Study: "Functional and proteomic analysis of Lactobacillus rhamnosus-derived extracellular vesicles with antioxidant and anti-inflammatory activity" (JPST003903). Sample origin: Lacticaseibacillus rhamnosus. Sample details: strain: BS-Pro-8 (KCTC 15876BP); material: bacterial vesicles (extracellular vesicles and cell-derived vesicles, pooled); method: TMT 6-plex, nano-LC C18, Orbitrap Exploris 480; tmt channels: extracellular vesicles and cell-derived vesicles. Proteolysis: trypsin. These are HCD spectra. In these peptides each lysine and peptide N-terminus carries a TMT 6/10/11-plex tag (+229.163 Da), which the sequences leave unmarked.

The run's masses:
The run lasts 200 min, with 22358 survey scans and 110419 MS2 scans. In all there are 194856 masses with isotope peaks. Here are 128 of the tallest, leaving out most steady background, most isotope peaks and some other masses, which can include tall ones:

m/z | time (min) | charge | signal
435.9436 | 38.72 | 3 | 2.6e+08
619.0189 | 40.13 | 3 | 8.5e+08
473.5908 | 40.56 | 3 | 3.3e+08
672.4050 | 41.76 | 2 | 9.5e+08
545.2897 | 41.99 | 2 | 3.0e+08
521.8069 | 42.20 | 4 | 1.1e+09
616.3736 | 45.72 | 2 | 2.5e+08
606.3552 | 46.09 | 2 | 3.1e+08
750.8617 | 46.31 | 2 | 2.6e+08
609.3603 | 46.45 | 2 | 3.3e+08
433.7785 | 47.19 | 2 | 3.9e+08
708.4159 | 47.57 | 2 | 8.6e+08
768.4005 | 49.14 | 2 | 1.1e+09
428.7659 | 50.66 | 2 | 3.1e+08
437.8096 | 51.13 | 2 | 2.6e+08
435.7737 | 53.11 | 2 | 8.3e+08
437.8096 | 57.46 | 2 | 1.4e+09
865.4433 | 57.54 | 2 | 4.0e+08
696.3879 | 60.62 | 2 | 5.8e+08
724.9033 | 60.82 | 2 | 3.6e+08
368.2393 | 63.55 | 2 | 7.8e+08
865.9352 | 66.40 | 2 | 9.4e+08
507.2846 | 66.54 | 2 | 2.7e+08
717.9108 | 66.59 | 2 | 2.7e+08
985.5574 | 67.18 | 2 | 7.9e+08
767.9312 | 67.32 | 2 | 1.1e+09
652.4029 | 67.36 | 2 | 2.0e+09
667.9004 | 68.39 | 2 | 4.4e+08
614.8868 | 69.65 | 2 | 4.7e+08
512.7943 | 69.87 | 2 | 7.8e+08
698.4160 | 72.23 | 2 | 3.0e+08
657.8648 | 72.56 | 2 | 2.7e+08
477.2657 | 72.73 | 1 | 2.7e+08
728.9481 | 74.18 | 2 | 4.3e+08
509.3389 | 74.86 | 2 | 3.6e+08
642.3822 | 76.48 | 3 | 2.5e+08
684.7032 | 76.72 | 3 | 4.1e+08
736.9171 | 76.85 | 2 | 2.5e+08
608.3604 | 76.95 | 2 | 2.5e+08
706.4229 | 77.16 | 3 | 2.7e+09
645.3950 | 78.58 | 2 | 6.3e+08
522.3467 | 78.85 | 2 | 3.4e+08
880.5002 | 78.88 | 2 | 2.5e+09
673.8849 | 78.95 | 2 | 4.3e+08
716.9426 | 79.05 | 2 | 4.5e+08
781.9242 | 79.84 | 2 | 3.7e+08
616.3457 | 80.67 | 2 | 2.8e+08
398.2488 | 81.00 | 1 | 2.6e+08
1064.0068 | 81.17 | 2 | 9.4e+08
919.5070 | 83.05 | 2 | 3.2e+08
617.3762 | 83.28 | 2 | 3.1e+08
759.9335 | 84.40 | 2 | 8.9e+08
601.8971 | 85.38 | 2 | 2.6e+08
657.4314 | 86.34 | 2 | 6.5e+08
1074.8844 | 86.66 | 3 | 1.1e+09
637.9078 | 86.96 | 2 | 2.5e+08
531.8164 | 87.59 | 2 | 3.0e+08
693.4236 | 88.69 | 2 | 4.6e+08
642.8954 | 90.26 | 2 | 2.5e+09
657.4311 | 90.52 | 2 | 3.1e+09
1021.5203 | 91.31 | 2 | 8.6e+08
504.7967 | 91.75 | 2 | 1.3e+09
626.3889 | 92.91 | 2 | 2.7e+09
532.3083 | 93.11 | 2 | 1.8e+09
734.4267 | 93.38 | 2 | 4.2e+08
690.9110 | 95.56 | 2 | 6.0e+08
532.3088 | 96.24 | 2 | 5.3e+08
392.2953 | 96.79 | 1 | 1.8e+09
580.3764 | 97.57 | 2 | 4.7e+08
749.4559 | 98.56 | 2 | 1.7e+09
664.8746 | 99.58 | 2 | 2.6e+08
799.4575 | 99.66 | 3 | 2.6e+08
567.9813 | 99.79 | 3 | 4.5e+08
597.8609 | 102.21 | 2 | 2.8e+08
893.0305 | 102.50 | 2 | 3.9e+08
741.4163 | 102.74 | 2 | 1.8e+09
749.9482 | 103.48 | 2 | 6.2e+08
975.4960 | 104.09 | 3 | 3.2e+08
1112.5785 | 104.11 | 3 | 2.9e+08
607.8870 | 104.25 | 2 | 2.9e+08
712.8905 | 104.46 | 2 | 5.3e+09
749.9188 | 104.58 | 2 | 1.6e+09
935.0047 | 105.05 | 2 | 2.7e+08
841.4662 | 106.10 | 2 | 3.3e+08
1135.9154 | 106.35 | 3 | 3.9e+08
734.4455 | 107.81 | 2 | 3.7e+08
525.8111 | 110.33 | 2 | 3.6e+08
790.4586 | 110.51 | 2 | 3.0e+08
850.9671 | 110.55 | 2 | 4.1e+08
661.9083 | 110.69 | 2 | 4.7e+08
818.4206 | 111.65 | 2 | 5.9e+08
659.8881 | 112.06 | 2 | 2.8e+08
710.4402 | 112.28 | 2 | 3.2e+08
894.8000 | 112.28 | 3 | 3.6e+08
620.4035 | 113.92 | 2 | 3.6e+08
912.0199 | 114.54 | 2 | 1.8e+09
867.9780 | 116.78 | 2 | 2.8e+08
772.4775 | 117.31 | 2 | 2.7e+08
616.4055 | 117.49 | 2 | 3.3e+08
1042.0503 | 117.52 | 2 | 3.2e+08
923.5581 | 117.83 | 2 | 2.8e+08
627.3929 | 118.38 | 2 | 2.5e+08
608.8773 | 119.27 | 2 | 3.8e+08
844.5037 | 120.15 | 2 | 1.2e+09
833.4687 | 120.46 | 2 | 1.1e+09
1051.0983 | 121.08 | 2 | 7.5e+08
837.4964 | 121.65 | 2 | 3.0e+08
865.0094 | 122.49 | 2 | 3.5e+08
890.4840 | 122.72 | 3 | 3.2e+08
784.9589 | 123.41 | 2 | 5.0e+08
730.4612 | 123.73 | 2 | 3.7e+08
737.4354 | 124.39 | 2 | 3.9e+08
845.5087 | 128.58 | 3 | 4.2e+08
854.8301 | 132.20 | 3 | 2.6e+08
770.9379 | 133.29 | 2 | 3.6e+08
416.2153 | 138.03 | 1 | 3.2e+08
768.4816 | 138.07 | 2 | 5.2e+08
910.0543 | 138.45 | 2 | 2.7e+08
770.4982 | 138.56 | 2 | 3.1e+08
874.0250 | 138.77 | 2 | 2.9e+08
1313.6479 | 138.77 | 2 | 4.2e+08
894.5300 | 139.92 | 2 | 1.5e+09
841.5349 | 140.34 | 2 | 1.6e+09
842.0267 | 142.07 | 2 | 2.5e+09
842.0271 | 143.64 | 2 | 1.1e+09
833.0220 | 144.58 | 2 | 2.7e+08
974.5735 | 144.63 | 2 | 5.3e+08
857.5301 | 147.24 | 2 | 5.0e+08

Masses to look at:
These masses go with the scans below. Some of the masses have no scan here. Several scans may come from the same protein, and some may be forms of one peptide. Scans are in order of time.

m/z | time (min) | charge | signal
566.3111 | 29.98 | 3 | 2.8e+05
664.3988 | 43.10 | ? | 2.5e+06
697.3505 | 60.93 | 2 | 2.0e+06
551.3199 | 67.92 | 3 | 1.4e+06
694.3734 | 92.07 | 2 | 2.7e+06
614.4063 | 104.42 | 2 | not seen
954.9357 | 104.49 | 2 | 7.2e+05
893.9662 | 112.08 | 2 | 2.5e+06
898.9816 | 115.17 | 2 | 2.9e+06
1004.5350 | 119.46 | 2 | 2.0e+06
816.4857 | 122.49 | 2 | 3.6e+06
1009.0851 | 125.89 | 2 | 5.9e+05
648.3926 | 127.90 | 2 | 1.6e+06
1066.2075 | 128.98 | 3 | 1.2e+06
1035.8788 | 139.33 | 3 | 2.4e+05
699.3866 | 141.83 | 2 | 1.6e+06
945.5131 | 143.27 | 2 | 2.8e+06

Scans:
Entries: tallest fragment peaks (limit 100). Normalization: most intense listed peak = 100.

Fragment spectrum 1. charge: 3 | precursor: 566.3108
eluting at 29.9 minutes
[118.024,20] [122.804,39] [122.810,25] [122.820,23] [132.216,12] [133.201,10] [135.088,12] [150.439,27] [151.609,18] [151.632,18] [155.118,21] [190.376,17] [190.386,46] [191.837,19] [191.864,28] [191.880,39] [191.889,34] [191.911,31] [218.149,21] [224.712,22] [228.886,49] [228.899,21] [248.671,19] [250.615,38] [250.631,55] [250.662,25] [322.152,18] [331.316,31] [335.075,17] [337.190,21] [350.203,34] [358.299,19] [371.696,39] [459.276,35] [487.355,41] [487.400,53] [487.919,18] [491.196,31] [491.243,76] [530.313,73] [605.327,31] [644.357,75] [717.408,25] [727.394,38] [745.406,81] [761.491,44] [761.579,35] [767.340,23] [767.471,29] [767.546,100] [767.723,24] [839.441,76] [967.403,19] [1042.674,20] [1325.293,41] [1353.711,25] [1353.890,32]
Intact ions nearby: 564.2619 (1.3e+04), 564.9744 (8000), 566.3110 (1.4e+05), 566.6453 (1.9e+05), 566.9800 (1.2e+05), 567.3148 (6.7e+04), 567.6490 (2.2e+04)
Top hit: unknown

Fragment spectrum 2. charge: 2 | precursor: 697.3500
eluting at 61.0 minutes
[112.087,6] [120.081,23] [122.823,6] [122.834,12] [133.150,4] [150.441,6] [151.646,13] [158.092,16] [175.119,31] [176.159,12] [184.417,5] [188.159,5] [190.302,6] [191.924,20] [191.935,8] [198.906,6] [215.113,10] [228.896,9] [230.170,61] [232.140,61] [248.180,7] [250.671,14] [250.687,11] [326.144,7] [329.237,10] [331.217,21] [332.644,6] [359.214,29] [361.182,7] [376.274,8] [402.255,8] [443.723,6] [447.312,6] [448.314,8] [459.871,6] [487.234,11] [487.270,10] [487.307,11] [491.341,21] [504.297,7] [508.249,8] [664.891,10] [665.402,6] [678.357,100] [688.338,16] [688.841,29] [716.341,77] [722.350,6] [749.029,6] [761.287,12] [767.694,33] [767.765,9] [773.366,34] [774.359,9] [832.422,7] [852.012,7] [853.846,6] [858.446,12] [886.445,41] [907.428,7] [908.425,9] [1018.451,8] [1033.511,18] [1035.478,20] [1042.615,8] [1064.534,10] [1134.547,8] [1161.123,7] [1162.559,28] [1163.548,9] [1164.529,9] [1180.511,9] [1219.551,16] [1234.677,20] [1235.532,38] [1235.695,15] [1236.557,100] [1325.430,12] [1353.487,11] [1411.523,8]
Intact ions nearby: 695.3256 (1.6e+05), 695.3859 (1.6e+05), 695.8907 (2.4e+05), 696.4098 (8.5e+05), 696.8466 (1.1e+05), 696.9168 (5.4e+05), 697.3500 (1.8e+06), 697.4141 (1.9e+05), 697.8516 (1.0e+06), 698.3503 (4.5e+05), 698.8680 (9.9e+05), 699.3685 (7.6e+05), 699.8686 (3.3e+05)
Top hit: EQNDGIFEGR (99%)
Protein: Phosphoglycerate mutase (BWR10_05710, A0AAX0K5N5)
Fragment annotation:
| m/z | ion |
|---|---|
| 112.087 | imm R-NH3 |
| 120.081 | imm F |
| 158.092 | y1-NH3 |
| 175.119 | y1 |
| 215.113 | y2-NH3 |
| 230.170 | cleaved tag |
| 232.140 | y2 |
| 331.217 | a1 |
| 359.214 | b1 |
| 361.182 | y3 |
| 487.270 | b2 |
| 508.249 | y4 |
| 678.357 | y6 |
| 688.338 | precursor-H2O++ |
| 688.841 | precursor-NH3++ |
| 716.341 | b4 |
| 773.366 | b5 |
| 858.446 | a6 |
| 886.445 | b6 |
| 907.428 | y8 |
| 1018.451 | y9-NH3 |
| 1033.511 | b7 |
| 1035.478 | y9 |
| 1162.559 | b8 |

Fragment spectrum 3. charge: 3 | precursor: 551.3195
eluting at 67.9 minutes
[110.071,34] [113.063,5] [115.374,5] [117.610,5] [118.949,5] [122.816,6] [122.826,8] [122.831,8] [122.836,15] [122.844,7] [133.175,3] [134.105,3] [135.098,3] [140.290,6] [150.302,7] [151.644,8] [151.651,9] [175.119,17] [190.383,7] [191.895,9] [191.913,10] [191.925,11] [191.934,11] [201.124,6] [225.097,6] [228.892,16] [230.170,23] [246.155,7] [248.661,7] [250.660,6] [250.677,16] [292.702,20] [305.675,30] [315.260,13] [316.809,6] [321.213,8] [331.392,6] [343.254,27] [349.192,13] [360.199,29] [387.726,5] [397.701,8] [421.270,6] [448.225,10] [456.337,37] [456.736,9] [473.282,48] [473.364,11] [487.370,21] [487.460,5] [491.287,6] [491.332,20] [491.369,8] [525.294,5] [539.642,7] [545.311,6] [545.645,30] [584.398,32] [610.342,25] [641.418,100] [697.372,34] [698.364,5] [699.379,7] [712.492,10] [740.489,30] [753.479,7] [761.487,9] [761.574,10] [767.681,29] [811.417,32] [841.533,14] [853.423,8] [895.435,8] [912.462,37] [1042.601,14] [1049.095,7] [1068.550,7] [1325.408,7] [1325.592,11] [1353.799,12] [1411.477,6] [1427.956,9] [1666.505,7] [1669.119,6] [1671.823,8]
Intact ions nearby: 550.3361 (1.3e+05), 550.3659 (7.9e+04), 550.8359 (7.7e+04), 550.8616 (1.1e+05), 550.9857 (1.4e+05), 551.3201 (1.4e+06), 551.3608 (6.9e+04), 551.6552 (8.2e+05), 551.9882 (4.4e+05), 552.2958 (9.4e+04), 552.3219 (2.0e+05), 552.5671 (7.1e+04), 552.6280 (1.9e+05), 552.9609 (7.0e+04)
Top hit: LIQGVTNSHLNAR (99%)
Protein: Phosphoglycerate mutase (BWR10_05710, A0AAX0K5N5)
Fragment annotation:
| m/z | ion |
|---|---|
| 110.071 | imm H |
| 175.119 | y1 |
| 201.124 | int VT |
| 225.097 | int SH |
| 230.170 | cleaved tag |
| 246.155 | y2 |
| 305.675 | y5++ |
| 315.260 | a1 |
| 343.254 | b1 |
| 349.192 | y6++ |
| 360.199 | y3 |
| 397.701 | y7-NH3++ |
| 448.225 | y8-NH3++ |
| 456.337 | b2 |
| 456.736 | y8++ |
| 473.282 | y4 |
| 545.311 | precursor-H2O+++ |
| 545.645 | precursor-NH3+++ |
| 584.398 | b3 |
| 610.342 | y5 |
| 641.418 | b4 |
| 697.372 | y6 |
| 712.492 | a5 |
| 740.489 | b5 |
| 811.417 | y7 |
| 841.533 | b6 |
| 895.435 | y8-NH3 |
| 912.462 | y8 |
| 1042.601 | b8 |
| 1068.550 | y10 |

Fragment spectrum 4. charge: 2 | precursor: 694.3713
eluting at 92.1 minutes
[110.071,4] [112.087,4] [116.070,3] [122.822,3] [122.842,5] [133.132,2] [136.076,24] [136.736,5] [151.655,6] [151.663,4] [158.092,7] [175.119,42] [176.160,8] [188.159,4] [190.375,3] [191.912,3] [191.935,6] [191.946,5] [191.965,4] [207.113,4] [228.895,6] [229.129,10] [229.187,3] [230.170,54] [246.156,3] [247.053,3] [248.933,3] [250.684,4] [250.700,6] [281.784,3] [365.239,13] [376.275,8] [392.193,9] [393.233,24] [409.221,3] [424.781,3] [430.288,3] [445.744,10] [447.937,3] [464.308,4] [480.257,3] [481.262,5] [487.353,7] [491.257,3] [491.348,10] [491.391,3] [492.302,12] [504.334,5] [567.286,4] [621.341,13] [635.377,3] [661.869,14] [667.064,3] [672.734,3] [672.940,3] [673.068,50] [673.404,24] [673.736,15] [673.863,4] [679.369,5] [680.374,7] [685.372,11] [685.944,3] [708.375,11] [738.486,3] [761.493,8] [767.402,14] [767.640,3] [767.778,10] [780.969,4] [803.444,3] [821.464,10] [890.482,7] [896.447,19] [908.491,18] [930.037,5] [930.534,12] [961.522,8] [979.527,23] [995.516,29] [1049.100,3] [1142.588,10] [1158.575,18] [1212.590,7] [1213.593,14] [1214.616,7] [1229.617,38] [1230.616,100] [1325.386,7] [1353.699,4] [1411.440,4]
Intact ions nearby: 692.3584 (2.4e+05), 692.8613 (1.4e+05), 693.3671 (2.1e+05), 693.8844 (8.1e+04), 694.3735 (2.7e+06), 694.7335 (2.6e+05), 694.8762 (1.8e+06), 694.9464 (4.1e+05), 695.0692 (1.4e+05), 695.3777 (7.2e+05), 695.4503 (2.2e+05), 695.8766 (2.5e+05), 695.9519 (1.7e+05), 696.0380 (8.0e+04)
Top hit: YVESLSAYAR (90%)
Protein: UvrABC system protein A (uvrA, A0AAX0K4M9)
Fragment annotation:
| m/z | ion |
|---|---|
| 112.087 | imm R-NH3 |
| 136.076 | imm Y |
| 158.092 | y1-NH3 |
| 175.119 | y1 |
| 229.129 | y2-NH3 |
| 230.170 | cleaved tag |
| 246.156 | y2 |
| 365.239 | a1 |
| 392.193 | y3-NH3 |
| 393.233 | b1 |
| 409.221 | y3 |
| 464.308 | a2 |
| 480.257 | y4 |
| 492.302 | b2 |
| 567.286 | y5 |
| 621.341 | b3 |
| 680.374 | y6 |
| 685.372 | precursor-H2O++ |
| 708.375 | b4 |
| 767.402 | y7 |
| 803.444 | b5-H2O |
| 821.464 | b5 |
| 890.482 | b6-H2O |
| 896.447 | y8 |
| 908.491 | b6 |
| 961.522 | b7-H2O |
| 979.527 | b7 |
| 995.516 | y9 |
| 1142.588 | b8 |

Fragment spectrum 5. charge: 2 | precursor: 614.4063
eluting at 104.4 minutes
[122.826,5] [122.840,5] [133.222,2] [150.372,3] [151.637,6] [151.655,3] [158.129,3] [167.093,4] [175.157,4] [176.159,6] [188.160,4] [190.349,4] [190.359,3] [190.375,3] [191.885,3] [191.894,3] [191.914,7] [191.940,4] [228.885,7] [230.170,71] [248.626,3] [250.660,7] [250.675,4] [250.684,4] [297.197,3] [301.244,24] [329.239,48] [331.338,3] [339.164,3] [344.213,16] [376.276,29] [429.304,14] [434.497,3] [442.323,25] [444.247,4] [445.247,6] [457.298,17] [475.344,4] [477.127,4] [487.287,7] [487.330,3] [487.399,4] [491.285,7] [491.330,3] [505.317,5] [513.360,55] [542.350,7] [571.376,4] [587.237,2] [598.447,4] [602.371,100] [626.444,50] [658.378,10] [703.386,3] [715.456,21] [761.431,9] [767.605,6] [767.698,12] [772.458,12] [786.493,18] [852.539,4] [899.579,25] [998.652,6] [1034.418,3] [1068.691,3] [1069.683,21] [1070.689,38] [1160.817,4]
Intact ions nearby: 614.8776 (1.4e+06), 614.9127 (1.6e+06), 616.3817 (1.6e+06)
Top hit: VLALPEK (99%)
Protein: UvrABC system protein A (uvrA, A0AAX0K4M9)
Fragment annotation:
| m/z | ion |
|---|---|
| 230.170 | cleaved tag |
| 301.244 | a1 |
| 329.239 | b1 |
| 376.276 | y1 |
| 442.323 | b2 |
| 505.317 | y2 |
| 513.360 | b3 |
| 598.447 | a4 |
| 602.371 | y3 |
| 626.444 | b4 |
| 715.456 | y4 |
| 786.493 | y5 |
| 852.539 | b6 |
| 899.579 | y6 |

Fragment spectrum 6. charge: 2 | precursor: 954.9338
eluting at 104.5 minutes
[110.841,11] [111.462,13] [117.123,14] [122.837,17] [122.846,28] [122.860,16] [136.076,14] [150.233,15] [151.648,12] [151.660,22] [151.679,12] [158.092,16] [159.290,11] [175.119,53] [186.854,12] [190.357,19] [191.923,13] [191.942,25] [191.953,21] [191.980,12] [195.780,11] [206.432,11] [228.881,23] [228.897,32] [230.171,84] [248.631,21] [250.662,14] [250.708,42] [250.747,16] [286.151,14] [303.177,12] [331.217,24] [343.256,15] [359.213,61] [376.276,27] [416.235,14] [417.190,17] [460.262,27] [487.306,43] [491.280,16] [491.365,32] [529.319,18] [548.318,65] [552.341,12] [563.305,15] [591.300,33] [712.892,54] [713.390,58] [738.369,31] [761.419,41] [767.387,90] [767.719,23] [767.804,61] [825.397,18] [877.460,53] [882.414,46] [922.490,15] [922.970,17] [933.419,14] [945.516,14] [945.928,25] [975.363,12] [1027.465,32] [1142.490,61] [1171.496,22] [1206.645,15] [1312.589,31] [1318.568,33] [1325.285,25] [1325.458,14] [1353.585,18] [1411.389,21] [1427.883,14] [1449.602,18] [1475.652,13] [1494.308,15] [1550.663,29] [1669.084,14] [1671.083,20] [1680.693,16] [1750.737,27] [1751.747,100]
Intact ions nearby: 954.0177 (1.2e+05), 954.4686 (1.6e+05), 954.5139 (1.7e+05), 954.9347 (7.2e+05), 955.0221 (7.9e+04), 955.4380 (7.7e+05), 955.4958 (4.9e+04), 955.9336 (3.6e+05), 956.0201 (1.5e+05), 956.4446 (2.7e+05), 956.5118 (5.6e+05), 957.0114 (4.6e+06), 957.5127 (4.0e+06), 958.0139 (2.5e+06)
Top hit: ETMFSSDDVAYMQR (99%)
Protein: Proline iminopeptidase (CYJ91_09920, A0AAP8LVK3)
Fragment annotation:
| m/z | ion |
|---|---|
| 136.076 | imm Y |
| 158.092 | y1-NH3 |
| 175.119 | y1 |
| 230.171 | cleaved tag |
| 286.151 | y2-NH3 |
| 303.177 | y2 |
| 331.217 | a1 |
| 359.213 | b1 |
| 417.190 | y3-NH3 |
| 460.262 | b2 |
| 563.305 | a3 |
| 591.300 | b3 |
| 738.369 | b4 |
| 767.387 | y6 |
| 825.397 | b5 |
| 882.414 | y7 |
| 945.928 | precursor-H2O++ |
| 1027.465 | b7 |
| 1142.490 | b8 |
| 1171.496 | y10 |
| 1312.589 | b10 |
| 1318.568 | y11 |
| 1449.602 | y12 |
| 1475.652 | b11 |
| 1550.663 | y13 |

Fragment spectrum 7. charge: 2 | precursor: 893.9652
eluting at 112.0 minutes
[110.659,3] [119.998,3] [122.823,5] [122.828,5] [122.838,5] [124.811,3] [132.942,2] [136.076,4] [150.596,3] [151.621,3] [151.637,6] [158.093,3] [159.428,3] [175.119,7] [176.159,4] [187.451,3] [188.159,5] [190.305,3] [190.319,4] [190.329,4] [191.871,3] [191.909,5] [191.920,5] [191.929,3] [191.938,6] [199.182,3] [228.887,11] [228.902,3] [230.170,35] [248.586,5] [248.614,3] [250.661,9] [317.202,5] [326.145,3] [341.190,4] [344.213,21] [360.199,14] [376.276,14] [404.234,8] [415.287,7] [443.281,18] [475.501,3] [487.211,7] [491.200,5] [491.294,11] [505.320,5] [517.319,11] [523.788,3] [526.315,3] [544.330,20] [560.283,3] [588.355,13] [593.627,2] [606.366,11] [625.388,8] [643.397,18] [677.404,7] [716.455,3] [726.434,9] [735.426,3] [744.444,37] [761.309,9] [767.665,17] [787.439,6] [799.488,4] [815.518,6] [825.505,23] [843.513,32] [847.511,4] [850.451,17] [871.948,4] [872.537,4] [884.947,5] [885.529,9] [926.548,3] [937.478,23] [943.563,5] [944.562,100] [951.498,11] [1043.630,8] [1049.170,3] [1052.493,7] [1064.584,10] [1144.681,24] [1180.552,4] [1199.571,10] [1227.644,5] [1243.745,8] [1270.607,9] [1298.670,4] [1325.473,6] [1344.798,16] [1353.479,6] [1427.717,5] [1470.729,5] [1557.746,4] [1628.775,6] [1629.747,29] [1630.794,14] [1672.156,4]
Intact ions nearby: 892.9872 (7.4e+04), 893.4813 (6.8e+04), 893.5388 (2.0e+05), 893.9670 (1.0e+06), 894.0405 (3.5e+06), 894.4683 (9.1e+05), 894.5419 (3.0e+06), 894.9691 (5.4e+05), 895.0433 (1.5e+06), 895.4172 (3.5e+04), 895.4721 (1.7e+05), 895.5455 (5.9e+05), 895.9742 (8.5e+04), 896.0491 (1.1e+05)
Top hit: SSLAFDTLYAEGQR (99%)
Protein: UvrABC system protein A (uvrA, A0AAX0K4M9)
Fragment annotation:
| m/z | ion |
|---|---|
| 136.076 | imm Y |
| 158.093 | y1-NH3 |
| 175.119 | y1 |
| 230.170 | cleaved tag |
| 317.202 | b1 |
| 360.199 | y3 |
| 404.234 | b2 |
| 517.319 | b3 |
| 560.283 | y5 |
| 588.355 | b4 |
| 735.426 | b5 |
| 850.451 | b6 |
| 884.947 | precursor-H2O++ |
| 937.478 | y8 |
| 951.498 | b7 |
| 1052.493 | y9 |
| 1064.584 | b8 |
| 1199.571 | y10 |
| 1227.644 | b9 |
| 1270.607 | y11 |
| 1298.670 | b10 |
| 1427.717 | b11 |
| 1470.729 | y13 |
Probable second peptide in the scan: NVTVTVPGLATEK (2+), giving y1 376.276, b2 443.281, y2 505.320, b3 544.330, y3 606.366, b4 643.397, y4 677.404, b5 744.444, b6 843.513, y6 847.511, y7 944.562, y8 1043.630, y9 1144.681, y10 1243.745, y11 1344.798

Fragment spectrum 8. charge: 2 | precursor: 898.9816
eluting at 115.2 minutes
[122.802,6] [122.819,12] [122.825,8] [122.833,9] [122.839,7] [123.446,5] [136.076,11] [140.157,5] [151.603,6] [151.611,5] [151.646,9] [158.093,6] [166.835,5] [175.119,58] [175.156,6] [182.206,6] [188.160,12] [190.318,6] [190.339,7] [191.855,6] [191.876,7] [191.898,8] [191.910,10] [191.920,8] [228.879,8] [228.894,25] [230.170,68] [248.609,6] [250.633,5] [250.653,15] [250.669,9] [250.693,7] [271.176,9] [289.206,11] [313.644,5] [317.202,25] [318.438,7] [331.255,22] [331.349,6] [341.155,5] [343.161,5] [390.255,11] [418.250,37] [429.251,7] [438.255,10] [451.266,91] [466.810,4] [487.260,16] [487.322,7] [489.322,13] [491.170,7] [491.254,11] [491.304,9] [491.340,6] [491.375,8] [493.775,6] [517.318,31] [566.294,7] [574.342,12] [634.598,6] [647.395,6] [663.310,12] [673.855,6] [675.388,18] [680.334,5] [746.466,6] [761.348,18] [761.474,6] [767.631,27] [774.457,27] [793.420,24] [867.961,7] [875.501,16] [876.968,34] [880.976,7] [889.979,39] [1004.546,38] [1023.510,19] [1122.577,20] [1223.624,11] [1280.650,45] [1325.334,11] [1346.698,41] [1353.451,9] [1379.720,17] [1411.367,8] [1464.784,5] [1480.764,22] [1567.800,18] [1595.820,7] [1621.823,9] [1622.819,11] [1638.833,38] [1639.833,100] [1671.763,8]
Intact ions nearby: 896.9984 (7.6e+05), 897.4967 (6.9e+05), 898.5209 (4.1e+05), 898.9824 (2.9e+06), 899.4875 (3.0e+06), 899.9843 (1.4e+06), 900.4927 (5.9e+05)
Top hit: STVGTVTEINDYLR (99%)
Protein: UvrABC system protein A (uvrA, A0AAX0K4M9)
Fragment annotation:
| m/z | ion |
|---|---|
| 136.076 | imm Y |
| 158.093 | y1-NH3 |
| 175.119 | y1 |
| 230.170 | cleaved tag |
| 271.176 | y2-NH3 |
| 289.206 | a1 |
| 317.202 | b1 |
| 343.161 | int IND |
| 390.255 | a2 |
| 418.250 | b2 |
| 451.266 | y3 |
| 489.322 | a3 |
| 517.318 | b3 |
| 566.294 | y4 |
| 574.342 | b4 |
| 647.395 | a5 |
| 663.310 | y5-NH3 |
| 675.388 | b5 |
| 680.334 | y5 |
| 746.466 | a6 |
| 774.457 | b6 |
| 793.420 | y6 |
| 875.501 | b7 |
| 889.979 | precursor-H2O++ |
| 1004.546 | b8 |
| 1023.510 | y8 |
| 1122.577 | y9 |
| 1223.624 | y10 |
| 1280.650 | y11 |
| 1346.698 | b11 |
| 1379.720 | y12 |
| 1480.764 | y13 |

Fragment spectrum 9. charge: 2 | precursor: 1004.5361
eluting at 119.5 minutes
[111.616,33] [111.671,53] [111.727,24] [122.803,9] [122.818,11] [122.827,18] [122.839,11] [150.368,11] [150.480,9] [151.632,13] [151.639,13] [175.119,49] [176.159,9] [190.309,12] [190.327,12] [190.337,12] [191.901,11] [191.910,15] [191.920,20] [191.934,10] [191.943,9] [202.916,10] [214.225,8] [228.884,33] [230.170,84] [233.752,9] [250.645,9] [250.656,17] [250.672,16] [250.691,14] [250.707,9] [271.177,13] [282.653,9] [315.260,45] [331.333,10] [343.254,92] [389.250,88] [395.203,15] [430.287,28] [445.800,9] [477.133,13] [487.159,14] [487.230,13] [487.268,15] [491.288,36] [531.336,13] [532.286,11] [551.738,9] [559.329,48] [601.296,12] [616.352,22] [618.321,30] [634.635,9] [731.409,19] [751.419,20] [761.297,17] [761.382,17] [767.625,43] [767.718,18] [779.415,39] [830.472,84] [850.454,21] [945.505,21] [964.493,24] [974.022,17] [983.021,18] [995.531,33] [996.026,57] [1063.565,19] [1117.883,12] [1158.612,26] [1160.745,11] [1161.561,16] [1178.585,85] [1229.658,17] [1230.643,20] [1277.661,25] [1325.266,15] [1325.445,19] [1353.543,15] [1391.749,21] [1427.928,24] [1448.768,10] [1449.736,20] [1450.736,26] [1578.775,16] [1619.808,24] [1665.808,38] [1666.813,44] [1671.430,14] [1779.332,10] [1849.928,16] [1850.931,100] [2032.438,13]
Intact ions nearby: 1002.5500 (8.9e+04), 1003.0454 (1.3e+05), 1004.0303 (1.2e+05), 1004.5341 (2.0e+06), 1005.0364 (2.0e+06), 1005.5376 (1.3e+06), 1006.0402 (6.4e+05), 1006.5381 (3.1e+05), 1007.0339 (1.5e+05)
Top hit: LSEGYANVDVIGGDTLR (99%)
Protein: UvrABC system protein A (uvrA, A0AAX0K4M9)
Fragment annotation:
| m/z | ion |
|---|---|
| 175.119 | y1 |
| 230.170 | cleaved tag |
| 271.177 | y2-NH3 |
| 315.260 | a1 |
| 343.254 | b1 |
| 389.250 | y3 |
| 430.287 | b2 |
| 531.336 | a3 |
| 559.329 | b3 |
| 601.296 | y6-NH3 |
| 616.352 | b4 |
| 618.321 | y6 |
| 731.409 | y7 |
| 751.419 | a5 |
| 779.415 | b5 |
| 830.472 | y8 |
| 850.454 | b6 |
| 945.505 | y9 |
| 964.493 | b7 |
| 995.531 | precursor-H2O++ |
| 996.026 | precursor-NH3++ |
| 1063.565 | b8 |
| 1158.612 | y11 |
| 1161.561 | b9-NH3 |
| 1178.585 | b9 |
| 1229.658 | y12 |
| 1277.661 | b10 |
| 1449.736 | y14 |
| 1450.736 | y14 13C |
| 1578.775 | y15 |
| 1619.808 | b14 |
| 1665.808 | y16 |
| 1666.813 | y16 13C |

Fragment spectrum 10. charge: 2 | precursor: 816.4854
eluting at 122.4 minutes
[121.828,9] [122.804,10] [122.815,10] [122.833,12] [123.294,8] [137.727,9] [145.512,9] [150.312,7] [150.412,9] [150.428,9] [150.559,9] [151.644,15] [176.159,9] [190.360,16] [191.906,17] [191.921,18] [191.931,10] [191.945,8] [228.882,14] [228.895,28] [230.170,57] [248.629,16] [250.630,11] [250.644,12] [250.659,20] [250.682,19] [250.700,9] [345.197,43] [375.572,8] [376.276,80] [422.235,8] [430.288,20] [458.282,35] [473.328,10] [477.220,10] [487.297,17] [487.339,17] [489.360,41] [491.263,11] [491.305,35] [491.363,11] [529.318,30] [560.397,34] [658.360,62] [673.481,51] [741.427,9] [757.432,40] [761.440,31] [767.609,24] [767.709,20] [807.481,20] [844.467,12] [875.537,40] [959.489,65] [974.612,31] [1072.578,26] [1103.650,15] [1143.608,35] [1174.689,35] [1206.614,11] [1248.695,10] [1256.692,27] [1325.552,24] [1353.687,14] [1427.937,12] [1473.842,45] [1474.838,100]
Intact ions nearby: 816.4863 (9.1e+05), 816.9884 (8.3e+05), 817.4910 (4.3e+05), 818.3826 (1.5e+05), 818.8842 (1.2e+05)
Top hit: DIAEVSDLAIK (99%)
Protein: UvrABC system protein A (uvrA, A0AAX0K4M9)
Fragment annotation:
| m/z | ion |
|---|---|
| 230.170 | cleaved tag |
| 345.197 | b1 |
| 376.276 | y1 |
| 430.288 | a2 |
| 458.282 | b2 |
| 489.360 | y2 |
| 529.318 | b3 |
| 560.397 | y3 |
| 658.360 | b4 |
| 673.481 | y4 |
| 757.432 | b5 |
| 807.481 | precursor-H2O++ |
| 844.467 | b6 |
| 875.537 | y6 |
| 959.489 | b7 |
| 974.612 | y7 |
| 1072.578 | b8 |
| 1103.650 | y8 |
| 1143.608 | b9 |
| 1174.689 | y9 |
| 1256.692 | b10 |

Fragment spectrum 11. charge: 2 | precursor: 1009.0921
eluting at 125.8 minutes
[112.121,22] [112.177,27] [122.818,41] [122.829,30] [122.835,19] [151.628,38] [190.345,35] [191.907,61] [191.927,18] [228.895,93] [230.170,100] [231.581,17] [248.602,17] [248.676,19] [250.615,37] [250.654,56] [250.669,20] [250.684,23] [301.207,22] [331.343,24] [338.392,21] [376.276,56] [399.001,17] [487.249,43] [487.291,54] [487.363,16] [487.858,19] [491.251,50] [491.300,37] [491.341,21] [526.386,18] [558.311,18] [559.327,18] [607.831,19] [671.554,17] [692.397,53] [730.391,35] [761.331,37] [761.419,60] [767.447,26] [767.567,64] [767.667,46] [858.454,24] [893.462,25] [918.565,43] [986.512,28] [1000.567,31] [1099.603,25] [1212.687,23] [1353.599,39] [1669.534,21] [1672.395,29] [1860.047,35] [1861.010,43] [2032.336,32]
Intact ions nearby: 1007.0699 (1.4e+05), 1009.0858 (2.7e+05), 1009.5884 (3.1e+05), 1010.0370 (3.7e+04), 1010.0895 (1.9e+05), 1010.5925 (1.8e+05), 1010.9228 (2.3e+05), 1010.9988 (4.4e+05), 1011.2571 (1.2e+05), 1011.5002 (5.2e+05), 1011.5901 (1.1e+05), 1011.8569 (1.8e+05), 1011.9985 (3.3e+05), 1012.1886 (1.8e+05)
Top hit: AQETAQQILLGMQK (90%)
Protein: Phosphoglycerate mutase (BWR10_05710, A0AAX0K5N5)
Fragment annotation:
| m/z | ion |
|---|---|
| 230.170 | cleaved tag |
| 301.207 | b1 |
| 376.276 | y1 |
| 558.311 | b3 |
| 692.397 | y4 |
| 730.391 | b5 |
| 858.454 | b6 |
| 918.565 | y6 |
| 986.512 | b7 |
| 1000.567 | precursor-NH3++ |
| 1099.603 | b8 |
| 1212.687 | b9 |

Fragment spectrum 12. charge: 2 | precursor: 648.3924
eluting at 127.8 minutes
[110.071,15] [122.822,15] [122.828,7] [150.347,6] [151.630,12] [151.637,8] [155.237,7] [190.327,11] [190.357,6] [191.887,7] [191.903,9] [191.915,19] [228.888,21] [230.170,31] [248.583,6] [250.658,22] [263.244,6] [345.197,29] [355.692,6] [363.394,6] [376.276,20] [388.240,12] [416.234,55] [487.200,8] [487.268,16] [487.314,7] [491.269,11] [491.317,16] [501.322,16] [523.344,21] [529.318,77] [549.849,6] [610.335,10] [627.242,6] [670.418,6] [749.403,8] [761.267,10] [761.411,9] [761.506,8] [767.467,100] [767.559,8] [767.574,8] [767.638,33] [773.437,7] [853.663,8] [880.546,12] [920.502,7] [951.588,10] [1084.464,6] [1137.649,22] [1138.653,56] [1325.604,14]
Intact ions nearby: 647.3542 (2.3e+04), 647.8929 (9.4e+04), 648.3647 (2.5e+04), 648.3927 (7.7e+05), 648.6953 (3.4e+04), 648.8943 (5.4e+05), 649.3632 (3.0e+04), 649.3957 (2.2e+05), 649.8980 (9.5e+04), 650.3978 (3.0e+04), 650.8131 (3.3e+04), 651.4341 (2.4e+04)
Top hit: DALPFFK (99%)
Protein: UvrABC system protein A (uvrA, A0AAX0K4M9)
Fragment annotation:
| m/z | ion |
|---|---|
| 230.170 | cleaved tag |
| 345.197 | b1 |
| 376.276 | y1 |
| 388.240 | a2 |
| 416.234 | b2 |
| 501.322 | a3 |
| 523.344 | y2 |
| 529.318 | b3 |
| 670.418 | y3 |
| 767.467 | y4 |
| 773.437 | b5 |
| 880.546 | y5 |
| 920.502 | b6 |
| 951.588 | y6 |

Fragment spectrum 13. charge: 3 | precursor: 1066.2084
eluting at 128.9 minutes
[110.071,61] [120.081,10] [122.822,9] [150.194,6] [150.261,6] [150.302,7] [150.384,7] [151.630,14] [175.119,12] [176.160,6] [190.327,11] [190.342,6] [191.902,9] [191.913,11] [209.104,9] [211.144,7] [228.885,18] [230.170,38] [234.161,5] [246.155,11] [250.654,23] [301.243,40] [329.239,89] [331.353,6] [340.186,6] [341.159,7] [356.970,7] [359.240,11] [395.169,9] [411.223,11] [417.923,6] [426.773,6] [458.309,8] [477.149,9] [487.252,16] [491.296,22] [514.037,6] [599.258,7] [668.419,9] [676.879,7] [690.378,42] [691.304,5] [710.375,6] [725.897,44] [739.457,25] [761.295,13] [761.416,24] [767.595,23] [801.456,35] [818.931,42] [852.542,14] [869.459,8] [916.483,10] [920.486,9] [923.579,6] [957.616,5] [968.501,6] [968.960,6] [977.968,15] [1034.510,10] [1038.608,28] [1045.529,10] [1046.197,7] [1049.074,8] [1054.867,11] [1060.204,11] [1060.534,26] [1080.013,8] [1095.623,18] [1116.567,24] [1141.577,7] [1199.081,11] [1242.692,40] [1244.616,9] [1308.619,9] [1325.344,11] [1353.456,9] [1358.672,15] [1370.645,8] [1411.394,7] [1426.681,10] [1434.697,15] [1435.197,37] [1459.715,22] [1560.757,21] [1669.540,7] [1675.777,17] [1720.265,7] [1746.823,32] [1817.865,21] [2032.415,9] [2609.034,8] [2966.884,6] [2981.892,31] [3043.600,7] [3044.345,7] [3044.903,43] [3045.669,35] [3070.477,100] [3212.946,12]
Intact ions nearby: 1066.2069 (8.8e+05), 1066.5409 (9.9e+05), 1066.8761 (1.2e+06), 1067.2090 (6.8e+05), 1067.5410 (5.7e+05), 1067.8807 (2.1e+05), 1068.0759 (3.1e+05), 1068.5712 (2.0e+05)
Top hit: VPIEAIADGFHAADTTNQAEDSQQVIAR (99%)
Protein: Phosphoglycerate mutase (BWR10_05710, A0AAX0K5N5)
Fragment annotation:
| m/z | ion |
|---|---|
| 110.071 | imm H |
| 120.081 | imm F |
| 175.119 | y1 |
| 209.104 | int HA |
| 211.144 | int PI |
| 230.170 | cleaved tag |
| 246.155 | y2 |
| 301.243 | a1 |
| 329.239 | b1 |
| 340.186 | int PIE |
| 359.240 | y3 |
| 395.169 | int HAAD |
| 411.223 | int PIEA |
| 458.309 | y4 |
| 668.419 | b4 |
| 690.378 | b11++ |
| 725.897 | b12++ |
| 739.457 | b5 |
| 761.416 | b13++ |
| 801.456 | y7 |
| 818.931 | b14++ |
| 852.542 | b6 |
| 869.459 | b15++ |
| 916.483 | y8 |
| 923.579 | b7 |
| 968.501 | b17-NH3++ |
| 968.960 | y18-H2O++ |
| 977.968 | y18++ |
| 1038.608 | b8 |
| 1045.529 | y9 |
| 1060.204 | precursor-H2O+++ |
| 1060.534 | precursor-NH3+++ |
| 1080.013 | y20++ |
| 1095.623 | b9 |
| 1116.567 | y10 |
| 1242.692 | b10 |
| 1244.616 | y11 |
| 1358.672 | y12 |
| 1434.697 | y27++ |
| 1435.197 | y27++ 13C |
| 1459.715 | y13 |
| 1560.757 | y14 |
| 1675.777 | y15 |
| 1746.823 | y16 |
| 1817.865 | y17 |

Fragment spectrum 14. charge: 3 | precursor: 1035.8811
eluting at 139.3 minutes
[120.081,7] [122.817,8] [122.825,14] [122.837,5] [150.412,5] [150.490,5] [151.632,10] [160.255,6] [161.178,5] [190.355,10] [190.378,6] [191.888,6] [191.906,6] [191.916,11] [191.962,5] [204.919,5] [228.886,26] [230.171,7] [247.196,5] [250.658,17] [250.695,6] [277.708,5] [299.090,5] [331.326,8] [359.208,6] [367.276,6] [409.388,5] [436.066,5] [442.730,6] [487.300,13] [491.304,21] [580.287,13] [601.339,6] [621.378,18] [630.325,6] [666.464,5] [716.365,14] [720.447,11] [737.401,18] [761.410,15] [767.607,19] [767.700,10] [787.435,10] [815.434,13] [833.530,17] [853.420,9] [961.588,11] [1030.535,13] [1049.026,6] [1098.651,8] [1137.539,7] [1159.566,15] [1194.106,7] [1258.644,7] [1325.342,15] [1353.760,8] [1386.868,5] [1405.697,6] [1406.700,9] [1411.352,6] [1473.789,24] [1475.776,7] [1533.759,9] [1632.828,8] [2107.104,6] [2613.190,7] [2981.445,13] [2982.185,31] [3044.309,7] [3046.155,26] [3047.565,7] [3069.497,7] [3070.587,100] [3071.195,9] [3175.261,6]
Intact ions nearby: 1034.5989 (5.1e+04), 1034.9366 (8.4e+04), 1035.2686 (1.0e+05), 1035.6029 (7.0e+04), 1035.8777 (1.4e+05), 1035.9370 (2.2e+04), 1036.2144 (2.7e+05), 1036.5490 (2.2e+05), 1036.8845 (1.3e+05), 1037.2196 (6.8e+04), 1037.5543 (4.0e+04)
Top hit: ELEDVSQEVFQVPDYHQLVTSGK (99%)
Protein: Phosphoglycerate mutase (BWR10_05710, A0AAX0K5N5)
Fragment annotation:
| m/z | ion |
|---|---|
| 120.081 | imm F |
| 230.171 | cleaved tag |
| 359.208 | b1 |
| 601.339 | b3 |
| 621.378 | y4 |
| 716.365 | b4 |
| 720.447 | y5 |
| 737.401 | y11++ |
| 787.435 | a5 |
| 815.434 | b5 |
| 833.530 | y6 |
| 961.588 | y7 |
| 1030.535 | b7 |
| 1098.651 | y8 |
| 1159.566 | b8 |
| 1258.644 | b9 |
| 1405.697 | b10 |
| 1406.700 | b10 13C |
| 1473.789 | y11 |
| 1533.759 | b11 |
| 1632.828 | b12 |

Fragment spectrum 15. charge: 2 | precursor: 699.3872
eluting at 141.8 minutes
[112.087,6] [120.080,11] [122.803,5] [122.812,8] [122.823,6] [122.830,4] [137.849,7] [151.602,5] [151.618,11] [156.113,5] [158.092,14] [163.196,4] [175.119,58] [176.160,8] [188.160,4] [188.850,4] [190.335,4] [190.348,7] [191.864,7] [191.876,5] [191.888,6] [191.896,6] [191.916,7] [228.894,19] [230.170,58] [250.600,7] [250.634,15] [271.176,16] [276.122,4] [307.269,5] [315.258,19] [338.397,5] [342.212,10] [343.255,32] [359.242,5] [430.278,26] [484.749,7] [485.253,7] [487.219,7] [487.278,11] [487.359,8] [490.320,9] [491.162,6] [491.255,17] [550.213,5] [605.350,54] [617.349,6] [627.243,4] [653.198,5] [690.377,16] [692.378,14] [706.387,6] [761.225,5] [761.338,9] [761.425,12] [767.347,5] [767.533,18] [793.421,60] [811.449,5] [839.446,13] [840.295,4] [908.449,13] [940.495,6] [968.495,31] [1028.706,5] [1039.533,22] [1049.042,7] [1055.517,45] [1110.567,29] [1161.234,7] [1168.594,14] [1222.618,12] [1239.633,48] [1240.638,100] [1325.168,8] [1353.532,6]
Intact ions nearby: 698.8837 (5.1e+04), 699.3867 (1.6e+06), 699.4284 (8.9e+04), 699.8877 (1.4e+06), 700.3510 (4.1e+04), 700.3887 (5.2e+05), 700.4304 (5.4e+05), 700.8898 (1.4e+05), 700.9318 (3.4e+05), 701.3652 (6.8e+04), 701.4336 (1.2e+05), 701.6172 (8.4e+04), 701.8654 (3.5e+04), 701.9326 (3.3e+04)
Top hit: LFDSFEAALR (99%)
Protein: UvrABC system protein A (uvrA, A0AAX0K4M9)
Fragment annotation:
| m/z | ion |
|---|---|
| 112.087 | imm R-NH3 |
| 120.080 | imm F |
| 158.092 | y1-NH3 |
| 175.119 | y1 |
| 230.170 | cleaved tag |
| 271.176 | y2-NH3 |
| 315.258 | a1 |
| 342.212 | y3-NH3 |
| 343.255 | b1 |
| 359.242 | y3 |
| 430.278 | y4 |
| 490.320 | b2 |
| 605.350 | b3 |
| 690.377 | precursor-H2O++ |
| 692.378 | b4 |
| 706.387 | y6 |
| 793.421 | y7 |
| 839.446 | b5 |
| 908.449 | y8 |
| 940.495 | a6 |
| 968.495 | b6 |
| 1039.533 | b7 |
| 1055.517 | y9 |
| 1110.567 | b8 |

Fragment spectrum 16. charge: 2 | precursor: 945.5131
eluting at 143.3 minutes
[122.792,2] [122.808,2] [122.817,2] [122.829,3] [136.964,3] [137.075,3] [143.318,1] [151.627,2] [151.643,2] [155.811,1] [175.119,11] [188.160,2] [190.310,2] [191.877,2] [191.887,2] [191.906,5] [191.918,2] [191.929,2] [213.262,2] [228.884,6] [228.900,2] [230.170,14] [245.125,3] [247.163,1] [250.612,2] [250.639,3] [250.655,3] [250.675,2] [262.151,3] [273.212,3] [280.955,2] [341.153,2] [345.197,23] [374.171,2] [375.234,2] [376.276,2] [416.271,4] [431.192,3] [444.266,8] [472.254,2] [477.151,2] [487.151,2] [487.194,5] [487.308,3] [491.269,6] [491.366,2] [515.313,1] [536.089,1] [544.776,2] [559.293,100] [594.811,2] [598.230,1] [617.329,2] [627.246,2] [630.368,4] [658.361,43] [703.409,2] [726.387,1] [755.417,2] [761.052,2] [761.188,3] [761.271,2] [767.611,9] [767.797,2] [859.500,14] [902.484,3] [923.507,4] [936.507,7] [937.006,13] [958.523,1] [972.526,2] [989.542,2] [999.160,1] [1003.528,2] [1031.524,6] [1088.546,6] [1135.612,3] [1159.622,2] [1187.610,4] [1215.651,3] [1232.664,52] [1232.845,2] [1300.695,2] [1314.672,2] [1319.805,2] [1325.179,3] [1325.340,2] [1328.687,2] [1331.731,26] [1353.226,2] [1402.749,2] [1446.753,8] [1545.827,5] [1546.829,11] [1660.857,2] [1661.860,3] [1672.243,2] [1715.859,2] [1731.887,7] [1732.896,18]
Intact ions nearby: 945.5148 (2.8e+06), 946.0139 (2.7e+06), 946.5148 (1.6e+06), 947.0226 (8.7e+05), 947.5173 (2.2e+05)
Top hit: DVDVPFEGVLTNISR (99%)
Protein: UvrABC system protein A (uvrA, A0AAX0K4M9)
Fragment annotation:
| m/z | ion |
|---|---|
| 175.119 | y1 |
| 230.170 | cleaved tag |
| 245.125 | y2-NH3 |
| 262.151 | y2 |
| 345.197 | b1 |
| 374.171 | int PFE |
| 375.234 | y3 |
| 416.271 | a2 |
| 431.192 | int PFEG |
| 444.266 | b2 |
| 472.254 | y4-NH3 |
| 559.293 | b3 |
| 630.368 | a4 |
| 658.361 | b4 |
| 703.409 | y6 |
| 755.417 | b5 |
| 859.500 | y8 |
| 902.484 | b6 |
| 936.507 | precursor-H2O++ |
| 937.006 | precursor-NH3++ |
| 1003.528 | a7 |
| 1031.524 | b7 |
| 1088.546 | b8 |
| 1135.612 | y10 |
| 1159.622 | a9 |
| 1187.610 | b9 |
| 1232.664 | y11 |
| 1300.695 | b10 |
| 1331.731 | y12 |
| 1446.753 | y13 |
| 1545.827 | y14 |

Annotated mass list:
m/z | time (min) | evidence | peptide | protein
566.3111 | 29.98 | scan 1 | unlabelled | -
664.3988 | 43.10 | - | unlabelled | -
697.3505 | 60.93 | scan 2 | EQNDGIFEGR | Phosphoglycerate mutase (A0AAX0K5N5)
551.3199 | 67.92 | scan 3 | LIQGVTNSHLNAR | Phosphoglycerate mutase (A0AAX0K5N5)
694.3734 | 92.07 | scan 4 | YVESLSAYAR | uvrA
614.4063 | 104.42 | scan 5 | VLALPEK | uvrA
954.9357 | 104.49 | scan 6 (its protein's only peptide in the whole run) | ETMFSSDDVAYMQR | Proline iminopeptidase (A0AAP8LVK3) (rests on one peptide)
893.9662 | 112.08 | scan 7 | SSLAFDTLYAEGQR | uvrA
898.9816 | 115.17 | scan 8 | STVGTVTEINDYLR | uvrA
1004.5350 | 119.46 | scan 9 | LSEGYANVDVIGGDTLR | uvrA
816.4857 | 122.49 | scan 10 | DIAEVSDLAIK | uvrA
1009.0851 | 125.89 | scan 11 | AQETAQQILLGMQK | Phosphoglycerate mutase (A0AAX0K5N5)
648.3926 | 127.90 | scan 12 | DALPFFK | uvrA
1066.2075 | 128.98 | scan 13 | VPIEAIADGFHAADTTNQAEDSQQVIAR | Phosphoglycerate mutase (A0AAX0K5N5)
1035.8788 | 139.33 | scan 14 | ELEDVSQEVFQVPDYHQLVTSGK | Phosphoglycerate mutase (A0AAX0K5N5)
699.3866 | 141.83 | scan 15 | LFDSFEAALR | uvrA
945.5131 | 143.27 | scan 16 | DVDVPFEGVLTNISR | uvrA

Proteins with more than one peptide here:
- Scans 2, 3, 11, 13 and 14: 5 peptides of Phosphoglycerate mutase (BWR10_05710, A0AAX0K5N5). These scans cover residues 19-31, 61-74 and 86-146 of its 230 residues.
- Scans 4, 5, 7, 8, 9, 10, 12, 15 and 16: 9 peptides of UvrABC system protein A (uvrA, A0AAX0K4M9). These scans cover residues 40-53, 55-64, 98-111, 141-147, 219-245, 369-383 and 427-444 of its 964 residues.